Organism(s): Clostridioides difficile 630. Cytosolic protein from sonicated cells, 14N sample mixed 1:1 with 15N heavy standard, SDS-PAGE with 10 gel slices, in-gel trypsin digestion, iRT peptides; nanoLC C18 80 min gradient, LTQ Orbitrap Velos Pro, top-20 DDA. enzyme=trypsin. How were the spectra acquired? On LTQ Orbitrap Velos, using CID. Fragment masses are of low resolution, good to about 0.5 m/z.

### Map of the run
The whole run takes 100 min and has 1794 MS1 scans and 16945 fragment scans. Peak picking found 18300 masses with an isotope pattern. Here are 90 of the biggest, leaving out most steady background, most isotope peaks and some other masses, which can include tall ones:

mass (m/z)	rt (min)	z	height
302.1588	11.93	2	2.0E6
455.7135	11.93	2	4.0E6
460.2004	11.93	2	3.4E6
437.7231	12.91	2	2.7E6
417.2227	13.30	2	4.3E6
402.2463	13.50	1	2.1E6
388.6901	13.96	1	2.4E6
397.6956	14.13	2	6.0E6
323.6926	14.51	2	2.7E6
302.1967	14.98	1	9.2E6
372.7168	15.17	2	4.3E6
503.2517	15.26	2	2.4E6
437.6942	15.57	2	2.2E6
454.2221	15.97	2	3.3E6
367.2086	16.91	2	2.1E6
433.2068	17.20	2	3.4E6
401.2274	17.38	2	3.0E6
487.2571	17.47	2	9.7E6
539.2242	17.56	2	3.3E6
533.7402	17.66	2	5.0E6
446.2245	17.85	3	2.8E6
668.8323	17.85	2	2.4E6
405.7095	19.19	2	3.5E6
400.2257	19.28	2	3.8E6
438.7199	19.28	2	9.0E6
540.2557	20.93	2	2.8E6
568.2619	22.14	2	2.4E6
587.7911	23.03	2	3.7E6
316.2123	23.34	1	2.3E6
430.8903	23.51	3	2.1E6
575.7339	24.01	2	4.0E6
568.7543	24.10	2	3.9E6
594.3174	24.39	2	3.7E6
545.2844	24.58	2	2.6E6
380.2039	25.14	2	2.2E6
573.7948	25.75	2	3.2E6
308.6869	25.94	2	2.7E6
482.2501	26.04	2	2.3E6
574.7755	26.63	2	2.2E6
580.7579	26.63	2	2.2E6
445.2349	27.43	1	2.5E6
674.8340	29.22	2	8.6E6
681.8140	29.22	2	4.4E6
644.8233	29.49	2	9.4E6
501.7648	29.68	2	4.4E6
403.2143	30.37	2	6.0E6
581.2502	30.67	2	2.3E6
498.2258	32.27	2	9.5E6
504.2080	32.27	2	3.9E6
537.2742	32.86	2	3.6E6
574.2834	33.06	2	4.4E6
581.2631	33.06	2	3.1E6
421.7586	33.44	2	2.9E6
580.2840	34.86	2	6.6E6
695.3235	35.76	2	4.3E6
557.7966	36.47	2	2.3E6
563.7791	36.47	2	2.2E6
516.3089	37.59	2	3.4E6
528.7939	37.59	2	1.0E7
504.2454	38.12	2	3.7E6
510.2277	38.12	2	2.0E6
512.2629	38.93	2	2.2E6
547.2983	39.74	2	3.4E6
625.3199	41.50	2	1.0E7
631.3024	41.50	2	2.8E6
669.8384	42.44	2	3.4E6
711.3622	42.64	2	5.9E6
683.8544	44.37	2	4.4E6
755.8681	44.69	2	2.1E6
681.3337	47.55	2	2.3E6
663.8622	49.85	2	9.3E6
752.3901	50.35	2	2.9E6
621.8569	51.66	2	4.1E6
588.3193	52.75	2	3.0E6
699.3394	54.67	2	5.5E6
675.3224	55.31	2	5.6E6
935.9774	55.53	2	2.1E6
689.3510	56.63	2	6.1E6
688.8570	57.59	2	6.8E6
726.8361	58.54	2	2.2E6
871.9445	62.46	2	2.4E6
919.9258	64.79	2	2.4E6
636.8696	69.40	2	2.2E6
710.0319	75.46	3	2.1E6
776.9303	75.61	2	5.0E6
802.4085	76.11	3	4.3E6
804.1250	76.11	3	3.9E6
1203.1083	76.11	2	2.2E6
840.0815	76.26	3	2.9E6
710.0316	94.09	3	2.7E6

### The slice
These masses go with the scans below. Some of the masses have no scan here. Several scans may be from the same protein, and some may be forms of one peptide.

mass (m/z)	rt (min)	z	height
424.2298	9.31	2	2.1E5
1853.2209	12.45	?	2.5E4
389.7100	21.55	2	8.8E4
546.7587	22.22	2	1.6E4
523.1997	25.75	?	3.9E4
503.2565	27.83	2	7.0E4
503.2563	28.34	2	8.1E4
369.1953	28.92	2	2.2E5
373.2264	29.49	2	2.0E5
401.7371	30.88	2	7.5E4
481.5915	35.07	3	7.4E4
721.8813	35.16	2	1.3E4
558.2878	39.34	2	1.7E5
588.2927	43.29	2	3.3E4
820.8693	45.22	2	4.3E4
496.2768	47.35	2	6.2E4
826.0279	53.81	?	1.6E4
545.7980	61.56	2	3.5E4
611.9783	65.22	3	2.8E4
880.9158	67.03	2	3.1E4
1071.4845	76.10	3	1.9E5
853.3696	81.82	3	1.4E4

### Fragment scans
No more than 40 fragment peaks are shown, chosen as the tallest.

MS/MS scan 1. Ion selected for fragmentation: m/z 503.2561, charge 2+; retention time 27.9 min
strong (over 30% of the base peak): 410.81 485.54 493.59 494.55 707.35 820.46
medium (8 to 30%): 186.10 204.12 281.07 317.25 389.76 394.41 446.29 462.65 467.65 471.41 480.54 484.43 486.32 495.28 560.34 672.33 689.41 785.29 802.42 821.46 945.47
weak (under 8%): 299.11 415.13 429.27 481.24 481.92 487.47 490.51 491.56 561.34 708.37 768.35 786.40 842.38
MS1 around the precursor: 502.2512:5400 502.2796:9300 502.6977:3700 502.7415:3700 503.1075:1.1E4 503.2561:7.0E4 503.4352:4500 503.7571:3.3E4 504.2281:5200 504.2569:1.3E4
Assignments: 204.12 y2 +GK, 317.25 y3 +L, 446.29 y4 +E, 560.34 y5 +N, 707.35 y6 +M(+15.99), 820.46 y7 +L, 410.81 y7(2+), 186.10 b2 +AN, 299.11 b3 +L, 689.41 b6 +M(+15.99)NE, 802.42 b7 +L, 672.33 b6-17, 785.29 b7-17, 842.38 b8-17, 281.07 b3-18 or y5(2+), 494.55 p-18(2+), 561.34 y5+i, 708.37 y6+i, 786.40 b7-17+i, 821.46 y7+i
Shortlist:
1. ANLM(+15.99)NELGK (prob. 0.99)
Source protein: Signal recognition particle receptor FtsY (ftsY, Q18BB1)

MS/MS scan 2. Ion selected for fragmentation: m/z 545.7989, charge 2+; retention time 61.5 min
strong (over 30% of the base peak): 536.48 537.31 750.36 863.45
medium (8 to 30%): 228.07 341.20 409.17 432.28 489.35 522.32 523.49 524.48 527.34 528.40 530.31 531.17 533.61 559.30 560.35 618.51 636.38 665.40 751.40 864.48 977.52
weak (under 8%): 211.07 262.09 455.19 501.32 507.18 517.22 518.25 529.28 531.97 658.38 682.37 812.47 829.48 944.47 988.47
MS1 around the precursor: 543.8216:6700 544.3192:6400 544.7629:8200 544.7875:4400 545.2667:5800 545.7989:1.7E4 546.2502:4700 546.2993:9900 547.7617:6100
Assignments: 262.09 y2 +DK, 409.17 y3 +F, 522.32 y4 +L, 636.38 y5 +N, 750.36 y6 +N, 863.45 y7 +I, 432.28 y7(2+), 977.52 y8 +N, 489.35 y8(2+), 228.07 b2 +LN, 341.20 b3 +I, 455.19 b4 +N, 682.37 b6 +NL, 829.48 b7 +F, 944.47 b8 +D, 211.07 b2-17, 665.40 b6-17, 812.47 b7-17, 536.48 p-18(2+), 751.40 y6+i, 864.48 y7+i
Shortlist:
1. LNINNLFDK (prob. 0.99)
Source protein: Alpha-1,4 glucan phosphorylase (glgP, Q18A78)

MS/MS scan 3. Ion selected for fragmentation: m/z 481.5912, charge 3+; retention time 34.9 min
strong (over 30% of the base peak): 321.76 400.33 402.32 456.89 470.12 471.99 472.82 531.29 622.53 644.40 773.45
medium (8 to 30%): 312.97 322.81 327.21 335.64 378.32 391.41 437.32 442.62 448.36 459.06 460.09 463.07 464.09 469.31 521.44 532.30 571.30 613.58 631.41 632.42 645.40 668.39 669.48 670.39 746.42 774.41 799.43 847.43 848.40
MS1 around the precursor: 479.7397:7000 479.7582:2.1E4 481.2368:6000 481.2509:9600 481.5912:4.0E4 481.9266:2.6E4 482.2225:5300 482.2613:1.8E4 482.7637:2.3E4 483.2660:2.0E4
Assignments: 402.32 y3 +NIR, 531.29 y4 +E, 644.40 y5 +L, 773.45 y6 +E, 622.53 y10(2+), 571.30 b5, 670.39 b6 +V, 335.64 b6(2+), 799.43 b7 +E, 400.33 b7(2+), 456.89 b8(2+) +L, 521.44 b9(2+) +E, 391.41 b7-18(2+), 532.30 y4+i, 645.40 y5+i, 774.41 y6+i
Shortlist:
1. AQKNEVELENIR (prob. 0.99)
Source protein: Peptidase, M24 family (CD630_22610, Q185D0)

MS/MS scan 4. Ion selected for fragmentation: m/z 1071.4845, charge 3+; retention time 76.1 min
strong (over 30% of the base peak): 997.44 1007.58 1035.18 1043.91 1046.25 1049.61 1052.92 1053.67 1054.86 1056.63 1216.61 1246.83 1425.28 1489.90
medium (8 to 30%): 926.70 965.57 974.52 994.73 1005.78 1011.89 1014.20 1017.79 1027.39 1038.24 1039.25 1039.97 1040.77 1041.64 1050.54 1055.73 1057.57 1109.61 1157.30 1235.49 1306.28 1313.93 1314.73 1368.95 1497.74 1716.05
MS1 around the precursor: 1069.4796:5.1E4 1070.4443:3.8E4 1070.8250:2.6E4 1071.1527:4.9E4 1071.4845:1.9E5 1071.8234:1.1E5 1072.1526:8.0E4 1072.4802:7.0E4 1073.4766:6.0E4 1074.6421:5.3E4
Assignments: 997.44 y8, 1368.95 y11 +ELE, 1497.74 y12 +E, 1489.90 b13, 1716.05 b15 +II, 1043.91 b18(2+) +EEL, 1109.61 y9-17, 1035.18 b18-18(2+)
Shortlist:
1. EVENISDNDSQEEIIEELENYDEIESK (prob. 0.60)
2. EVENISNNDSQEEIIEELENYDEIESK at M+1 (prob. 0.15)

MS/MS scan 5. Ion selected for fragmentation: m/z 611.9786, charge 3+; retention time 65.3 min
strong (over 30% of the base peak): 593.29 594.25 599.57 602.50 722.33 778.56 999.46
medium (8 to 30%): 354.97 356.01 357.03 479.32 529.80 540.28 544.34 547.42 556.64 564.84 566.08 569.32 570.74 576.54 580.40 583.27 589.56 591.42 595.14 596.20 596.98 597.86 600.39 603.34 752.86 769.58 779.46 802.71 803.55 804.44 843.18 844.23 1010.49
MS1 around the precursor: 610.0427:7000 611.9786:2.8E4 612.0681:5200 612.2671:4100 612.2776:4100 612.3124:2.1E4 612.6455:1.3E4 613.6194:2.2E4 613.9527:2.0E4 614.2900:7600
Assignments: 479.32 y4, 594.25 y5 +D, 722.33 y6 +Q, 540.28 y9(2+) +EDL, 804.44 y15(2+), 569.32 b6, 999.46 b10, 556.64 b11(2+) +L, 595.14 y5+i
Shortlist:
1. LIGVGESVEDLQDFNAK (prob. 0.99)
Source protein: Signal recognition particle receptor FtsY (ftsY, Q18BB1)

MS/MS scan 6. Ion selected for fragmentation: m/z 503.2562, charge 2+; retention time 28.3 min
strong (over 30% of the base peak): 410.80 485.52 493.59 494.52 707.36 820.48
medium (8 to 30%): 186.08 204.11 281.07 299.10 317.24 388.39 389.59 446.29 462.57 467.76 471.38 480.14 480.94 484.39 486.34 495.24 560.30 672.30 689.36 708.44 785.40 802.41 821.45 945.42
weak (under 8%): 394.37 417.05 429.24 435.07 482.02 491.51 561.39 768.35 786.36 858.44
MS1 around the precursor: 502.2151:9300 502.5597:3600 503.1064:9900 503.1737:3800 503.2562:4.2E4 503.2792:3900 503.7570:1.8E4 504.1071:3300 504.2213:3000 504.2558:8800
Same precursor as scan 1 and at about the same time. Recurring here: scan 1's b6, b7, y2, y3, y4, y6, y7 and y7(2+).
Assignments: 204.11 y2 +GK, 317.24 y3 +L, 446.29 y4 +E, 707.36 y6 +M(+15.99)N, 820.48 y7 +L, 410.80 y7(2+), 467.76 y8(2+) +N, 186.08 b2 +AN, 299.10 b3 +L, 689.36 b6 +M(+15.99)NE, 802.41 b7 +L, 672.30 b6-17, 785.40 b7-17, 281.07 b3-18 or y5(2+), 560.30 y5 or b5, 494.52 p-18(2+), 708.44 y6+i, 786.36 b7-17+i, 821.45 y7+i
Shortlist:
1. ANLM(+15.99)NELGK (prob. 0.99)
Source protein: Signal recognition particle receptor FtsY (ftsY, Q18BB1)

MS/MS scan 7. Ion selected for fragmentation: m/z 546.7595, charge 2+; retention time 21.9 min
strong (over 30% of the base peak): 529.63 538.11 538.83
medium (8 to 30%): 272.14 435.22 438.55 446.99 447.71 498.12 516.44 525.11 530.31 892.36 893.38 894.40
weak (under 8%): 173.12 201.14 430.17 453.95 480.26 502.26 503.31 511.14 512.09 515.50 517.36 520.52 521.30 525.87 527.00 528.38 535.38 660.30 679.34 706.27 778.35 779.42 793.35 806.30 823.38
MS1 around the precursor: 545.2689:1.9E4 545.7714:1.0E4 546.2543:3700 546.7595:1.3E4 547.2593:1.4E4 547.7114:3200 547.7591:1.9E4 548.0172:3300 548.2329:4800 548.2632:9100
Assignments: 516.44 y4, 778.35 y6 +DM(+15.99), 892.36 y7 +N, 446.99 y7(2+), 503.31 y8(2+) +I, 201.14 b2 +SI, 430.17 b4 +ND, 173.12 a2, 538.11 p-18(2+), 517.36 y4+i
Shortlist:
1. SINDM(+15.99)NNLR (prob. 0.99)
Source protein: Methyl-accepting chemotaxis receptor,MCP family (CD630_05380, Q188Y1)

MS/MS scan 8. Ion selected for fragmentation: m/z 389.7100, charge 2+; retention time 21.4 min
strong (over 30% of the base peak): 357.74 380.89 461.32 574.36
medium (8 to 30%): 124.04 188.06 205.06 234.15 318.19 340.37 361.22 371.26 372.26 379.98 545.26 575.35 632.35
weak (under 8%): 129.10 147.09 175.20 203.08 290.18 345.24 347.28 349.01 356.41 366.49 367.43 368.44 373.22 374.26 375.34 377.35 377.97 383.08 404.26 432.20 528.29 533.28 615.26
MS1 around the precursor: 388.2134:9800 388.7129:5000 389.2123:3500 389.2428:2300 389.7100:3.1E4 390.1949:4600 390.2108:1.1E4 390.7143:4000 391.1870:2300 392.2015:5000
Assignments: 147.09 y1 +K, 234.15 y2 +S, 347.28 y3 +L, 461.32 y4 +N, 574.36 y5 +I, 361.22 y6(2+) +M(+15.99), 205.06 b2 +GM(+15.99), 318.19 b3 +I, 432.20 b4 +N, 545.26 b5 +L, 632.35 b6 +S, 129.10 y1-18, 188.06 b2-17, 528.29 b5-17, 615.26 b6-17, 290.18 a3, 380.89 p-18(2+), 575.35 y5+i
Shortlist:
1. GM(+15.99)INLSK (prob. 0.99)
Source protein: Peptidase, M24 family (CD630_22610, Q185D0)

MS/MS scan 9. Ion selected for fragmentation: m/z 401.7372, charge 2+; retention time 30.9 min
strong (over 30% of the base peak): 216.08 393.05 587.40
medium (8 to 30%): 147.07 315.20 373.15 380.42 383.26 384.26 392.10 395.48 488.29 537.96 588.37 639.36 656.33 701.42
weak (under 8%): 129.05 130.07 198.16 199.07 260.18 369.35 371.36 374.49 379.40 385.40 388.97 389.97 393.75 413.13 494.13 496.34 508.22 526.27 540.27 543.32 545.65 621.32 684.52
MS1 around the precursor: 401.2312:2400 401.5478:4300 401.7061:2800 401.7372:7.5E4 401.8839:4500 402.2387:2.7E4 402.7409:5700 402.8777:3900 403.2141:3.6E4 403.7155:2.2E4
Assignments: 147.07 y1 +K, 260.18 y2 +I, 373.15 y3 +I, 488.29 y4 +D, 587.40 y5 +V, 701.42 y6 +N, 216.08 b2 +TN, 315.20 b3 +V, 543.32 b5 +DI, 656.33 b6 +I, 129.05 y1-18, 198.16 b2-18, 199.07 b2-17, 413.13 b4-17, 526.27 b5-17, 639.36 b6-17, 393.05 p-18(2+), 588.37 y5+i
Shortlist:
1. TNVDIIK (prob. 0.98)
Source protein: Signal recognition particle receptor FtsY (ftsY, Q18BB1)

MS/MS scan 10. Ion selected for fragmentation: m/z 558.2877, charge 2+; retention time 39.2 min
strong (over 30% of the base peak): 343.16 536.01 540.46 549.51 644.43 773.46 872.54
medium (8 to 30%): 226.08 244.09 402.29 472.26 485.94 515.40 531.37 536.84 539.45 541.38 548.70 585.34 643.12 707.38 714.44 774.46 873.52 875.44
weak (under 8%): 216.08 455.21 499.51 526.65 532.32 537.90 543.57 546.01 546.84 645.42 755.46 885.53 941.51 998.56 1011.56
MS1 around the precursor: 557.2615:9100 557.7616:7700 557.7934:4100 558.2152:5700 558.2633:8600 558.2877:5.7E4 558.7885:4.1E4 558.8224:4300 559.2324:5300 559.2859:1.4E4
Against scan 3, the neutral mass is about 327.19 Da lighter. Shared peaks include scan 3's y3, y4, y5 and y6. Shifted by that mass: scan 3's b5 to 244.09 (b2 here), b6 to 343.16 (b3 here), b7 to 472.26 (b4 here).
Assignments: 402.29 y3 +NIR, 531.37 y4 +E, 644.43 y5 +L, 773.46 y6 +E, 872.54 y7 +V, 244.09 b2 +NE, 343.16 b3 +V, 472.26 b4 +E, 585.34 b5 +L, 714.44 b6 +E, 941.51 b8 +NI, 755.46 y6-18, 226.08 b2-18, 455.21 b4-17, 216.08 a2, 549.51 p-18(2+), 532.32 y4+i, 645.42 y5+i, 774.46 y6+i, 873.52 y7+i
Shortlist:
1. NEVELENIR (prob. 0.99)
Source protein: Peptidase, M24 family (CD630_22610, Q185D0)

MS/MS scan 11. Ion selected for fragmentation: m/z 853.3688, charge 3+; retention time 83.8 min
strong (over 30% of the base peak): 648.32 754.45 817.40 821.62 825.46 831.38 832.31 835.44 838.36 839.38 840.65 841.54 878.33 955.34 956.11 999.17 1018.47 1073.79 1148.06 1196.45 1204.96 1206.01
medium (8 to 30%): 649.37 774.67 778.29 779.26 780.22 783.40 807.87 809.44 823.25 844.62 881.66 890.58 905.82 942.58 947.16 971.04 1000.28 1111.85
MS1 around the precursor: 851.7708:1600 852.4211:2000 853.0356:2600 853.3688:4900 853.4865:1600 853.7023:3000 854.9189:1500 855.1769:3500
Assignments: no assignments
Shortlist: unknown

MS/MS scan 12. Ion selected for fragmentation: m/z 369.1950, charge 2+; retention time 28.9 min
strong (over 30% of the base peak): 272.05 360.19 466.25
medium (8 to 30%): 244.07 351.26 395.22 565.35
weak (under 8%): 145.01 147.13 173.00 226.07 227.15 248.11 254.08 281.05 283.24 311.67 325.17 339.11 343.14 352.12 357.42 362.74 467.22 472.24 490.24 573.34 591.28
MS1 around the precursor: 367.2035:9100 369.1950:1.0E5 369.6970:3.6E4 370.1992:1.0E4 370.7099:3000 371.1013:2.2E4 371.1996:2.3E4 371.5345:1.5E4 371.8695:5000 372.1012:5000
Assignments: 147.13 y1 +K, 248.11 y2 +T, 395.22 y3 +F, 466.25 y4 +A, 565.35 y5 +V, 283.24 y5(2+), 173.00 b2 +DG, 272.05 b3 +V, 343.14 b4 +A, 490.24 b5 +F, 591.28 b6 +T, 254.08 b3-18, 325.17 b4-18, 472.24 b5-18, 573.34 b6-18, 145.01 a2, 244.07 a3, 360.19 p-18(2+), 467.22 y4+i
Shortlist:
1. DGVAFTK (prob. 0.99)
Source protein: Peptidase, M24 family (CD630_22610, Q185D0)

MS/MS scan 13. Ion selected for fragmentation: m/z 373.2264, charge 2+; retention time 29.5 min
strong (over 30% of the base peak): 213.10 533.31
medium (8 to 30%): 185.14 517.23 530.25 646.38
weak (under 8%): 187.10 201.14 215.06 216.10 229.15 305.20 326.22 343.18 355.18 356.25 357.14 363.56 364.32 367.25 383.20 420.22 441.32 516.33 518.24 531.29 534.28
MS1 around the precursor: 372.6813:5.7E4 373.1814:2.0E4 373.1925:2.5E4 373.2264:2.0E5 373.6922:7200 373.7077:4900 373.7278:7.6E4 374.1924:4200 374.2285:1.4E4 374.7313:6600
Assignments: 305.20 y3 +GTK, 420.22 y4 +D, 533.31 y5 +L, 646.38 y6 +L, 213.10 b2 +VL, 441.32 b4 +LD, 185.14 a2, 364.32 p-18(2+), 534.28 y5+i
Shortlist:
1. VLLDGTK (prob. 0.95)
Source protein: Peptidase, M24 family (CD630_22610, Q185D0)

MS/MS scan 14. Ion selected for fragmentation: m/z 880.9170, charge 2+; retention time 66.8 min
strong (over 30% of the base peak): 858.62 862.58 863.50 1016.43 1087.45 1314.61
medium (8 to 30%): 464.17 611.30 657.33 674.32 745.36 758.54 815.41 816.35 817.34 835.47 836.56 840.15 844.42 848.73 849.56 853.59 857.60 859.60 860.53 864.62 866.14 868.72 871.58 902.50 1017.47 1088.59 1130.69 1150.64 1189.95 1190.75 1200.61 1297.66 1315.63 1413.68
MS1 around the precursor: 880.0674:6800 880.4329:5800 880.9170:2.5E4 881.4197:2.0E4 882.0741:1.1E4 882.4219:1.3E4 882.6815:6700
Assignments: 464.17 y4, 611.30 y5 +F, 815.41 y7 +GF, 902.50 y8 +S, 1016.43 y9 +N, 1087.45 y10 +A, 1200.61 y11 +I, 1314.61 y12 +N, 1413.68 y13 +V, 674.32 b6, 745.36 b7 +A, 1150.64 b11, 1297.66 b12 +F, 657.33 b6-17, 816.35 y7+i, 1017.47 y9+i, 1088.59 y10+i, 1315.63 y12+i
Shortlist:
1. M(+15.99)SLVNIANSGFFSSDR (prob. 0.99)
Source protein: Alpha-1,4 glucan phosphorylase (glgP, Q18A78)

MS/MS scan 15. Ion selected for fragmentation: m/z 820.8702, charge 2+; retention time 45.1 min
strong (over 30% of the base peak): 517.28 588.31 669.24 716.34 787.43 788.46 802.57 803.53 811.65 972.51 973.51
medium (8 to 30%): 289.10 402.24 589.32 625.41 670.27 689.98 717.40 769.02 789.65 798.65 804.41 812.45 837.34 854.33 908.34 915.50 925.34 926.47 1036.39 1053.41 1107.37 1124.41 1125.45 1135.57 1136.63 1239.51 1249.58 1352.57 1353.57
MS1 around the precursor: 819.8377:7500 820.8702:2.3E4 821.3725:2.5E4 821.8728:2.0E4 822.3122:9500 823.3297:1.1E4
Assignments: 289.10 y2 +NR, 402.24 y3 +I, 517.28 y4 +D, 588.31 y5 +A, 716.34 y6 +Q, 787.43 y7 +A, 915.50 y8 +Q, 972.51 y9 +G, 1135.57 y10 +Y, 1249.58 y11 +N, 625.41 y11(2+), 689.98 y12(2+) +E, 669.24 b5, 854.33 b7 +GQ, 925.34 b8 +A, 1053.41 b9 +Q, 1124.41 b10 +A, 1239.51 b11 +D, 1352.57 b12 +I, 837.34 b7-17, 908.34 b8-17, 1036.39 b9-17, 1107.37 b10-17, 811.65 p-18(2+), 589.32 y5+i, 670.27 b5+i, 717.40 y6+i, 788.46 y7+i, 926.47 b8+i, 973.51 y9+i, 1125.45 b10+i, 1136.63 y10+i, 1353.57 b12+i
Shortlist:
1. DFENYGQAQADINR (prob. 0.99)
Source protein: Alpha-1,4 glucan phosphorylase (glgP, Q18A78)

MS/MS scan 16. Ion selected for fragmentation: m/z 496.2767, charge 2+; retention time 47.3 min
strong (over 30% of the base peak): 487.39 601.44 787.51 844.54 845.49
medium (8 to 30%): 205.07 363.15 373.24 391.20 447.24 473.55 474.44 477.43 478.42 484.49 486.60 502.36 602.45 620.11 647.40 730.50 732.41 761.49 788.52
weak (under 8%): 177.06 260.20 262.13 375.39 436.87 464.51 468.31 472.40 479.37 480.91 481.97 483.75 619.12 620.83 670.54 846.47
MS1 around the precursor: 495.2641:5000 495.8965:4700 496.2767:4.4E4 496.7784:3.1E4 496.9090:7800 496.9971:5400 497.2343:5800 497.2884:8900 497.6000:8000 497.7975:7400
Assignments: 260.20 y2 +IK, 502.36 y4 +EL, 601.44 y5 +V, 730.50 y6 +E, 787.51 y7 +G, 844.54 y8 +G, 205.07 b2 +FG, 262.13 b3 +G, 391.20 b4 +E, 732.41 b7 +VEL, 472.40 b5-18, 177.06 a2, 373.24 y3 or b4-18, 487.39 p-18(2+), 602.45 y5+i, 788.52 y7+i
Shortlist:
1. FGGEVELIK (prob. 0.99)
Source protein: Alpha-1,4 glucan phosphorylase (glgP, Q18A78)

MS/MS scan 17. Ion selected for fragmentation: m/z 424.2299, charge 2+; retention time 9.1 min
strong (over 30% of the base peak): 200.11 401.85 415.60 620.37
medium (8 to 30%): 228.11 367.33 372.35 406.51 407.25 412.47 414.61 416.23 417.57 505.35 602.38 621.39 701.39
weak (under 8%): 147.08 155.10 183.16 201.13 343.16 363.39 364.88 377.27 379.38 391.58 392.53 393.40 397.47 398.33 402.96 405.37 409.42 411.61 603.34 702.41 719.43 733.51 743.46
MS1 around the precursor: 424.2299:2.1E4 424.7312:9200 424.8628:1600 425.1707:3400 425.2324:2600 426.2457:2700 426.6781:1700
Assignments: 147.08 y1 +K, 377.27 y3 +TE, 505.35 y4 +K, 620.37 y5 +D, 733.51 y6 +I, 367.33 y6(2+), 228.11 b2 +NI, 343.16 b3 +D, 701.39 b6 +KTE, 602.38 y5-18, 200.11 a2, 415.60 p-18(2+), 621.39 y5+i, 702.41 b6+i
Shortlist:
1. NIDKTEK (prob. 0.99)
Source protein: Peptidase, M24 family (CD630_22610, Q185D0)

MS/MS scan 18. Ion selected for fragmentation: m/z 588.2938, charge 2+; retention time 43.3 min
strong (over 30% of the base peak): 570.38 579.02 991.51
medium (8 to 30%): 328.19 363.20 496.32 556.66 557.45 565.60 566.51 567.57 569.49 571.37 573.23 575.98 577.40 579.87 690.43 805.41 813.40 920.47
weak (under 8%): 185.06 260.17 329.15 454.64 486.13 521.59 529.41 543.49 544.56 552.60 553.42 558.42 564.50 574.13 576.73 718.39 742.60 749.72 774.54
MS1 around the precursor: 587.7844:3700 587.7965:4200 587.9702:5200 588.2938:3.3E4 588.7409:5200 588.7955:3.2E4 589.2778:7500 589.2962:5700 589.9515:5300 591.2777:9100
Assignments: 363.20 y3 +SEK, 577.40 y5 +DV, 690.43 y6 +L, 805.41 y7 +D, 920.47 y8 +D, 991.51 y9 +A, 496.32 y9(2+), 185.06 b2 +AI, 486.13 b5 +ADD, 813.40 b8 +LDV, 579.02 p-18(2+)
Shortlist:
1. AIADDLDVSEK (prob. 0.99)
Source protein: Transcription antiterminator, PTS operon regulator (CD630_30160, Q184K6)

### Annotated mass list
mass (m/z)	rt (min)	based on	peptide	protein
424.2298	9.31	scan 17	NIDKTEK	Peptidase, M24 family (Q185D0)
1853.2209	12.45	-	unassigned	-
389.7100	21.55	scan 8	GM(+15.99)INLSK	Peptidase, M24 family (Q185D0)
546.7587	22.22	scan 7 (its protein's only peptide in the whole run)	SINDM(+15.99)NNLR	Methyl-accepting chemotaxis receptor,MCP family (Q188Y1) (rests on one peptide)
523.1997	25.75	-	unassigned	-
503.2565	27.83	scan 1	ANLM(+15.99)NELGK	ftsY
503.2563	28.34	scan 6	ANLM(+15.99)NELGK	ftsY
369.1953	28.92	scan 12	DGVAFTK	Peptidase, M24 family (Q185D0)
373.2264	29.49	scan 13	VLLDGTK	Peptidase, M24 family (Q185D0)
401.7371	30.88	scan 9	TNVDIIK	ftsY
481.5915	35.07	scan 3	AQKNEVELENIR	Peptidase, M24 family (Q185D0)
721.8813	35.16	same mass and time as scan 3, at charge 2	AQKNEVELENIR	Peptidase, M24 family (Q185D0)
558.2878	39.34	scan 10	NEVELENIR	Peptidase, M24 family (Q185D0)
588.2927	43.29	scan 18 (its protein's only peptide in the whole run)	AIADDLDVSEK	Transcription antiterminator, PTS operon regulator (Q184K6) (rests on one peptide)
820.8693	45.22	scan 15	DFENYGQAQADINR	glgP
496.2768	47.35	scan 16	FGGEVELIK	glgP
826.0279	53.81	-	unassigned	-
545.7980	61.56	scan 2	LNINNLFDK	glgP
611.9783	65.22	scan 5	LIGVGESVEDLQDFNAK	ftsY
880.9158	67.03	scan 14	M(+15.99)SLVNIANSGFFSSDR	glgP
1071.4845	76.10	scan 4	EVENISDNDSQEEIIEELENYDEIESK (uncertain)	-
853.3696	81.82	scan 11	unassigned	-

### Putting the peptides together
- Scans 1, 5, 6 and 9: 3 peptides of Signal recognition particle receptor FtsY (ftsY, Q18BB1). These scans cover residues 278-284, 322-330 and 401-417 of its 426 residues.
- Scans 2, 14, 15 and 16: 4 peptides of Alpha-1,4 glucan phosphorylase (glgP, Q18A78). These scans cover residues 188-196, 311-319, 760-773 and 784-799 of its 813 residues.
- Scans 3, 8, 10, 12, 13 and 17: 6 peptides of Peptidase, M24 family (CD630_22610, Q185D0). These scans cover residues 261-274, 301-312, 318-324 and 431-437 of its 597 residues.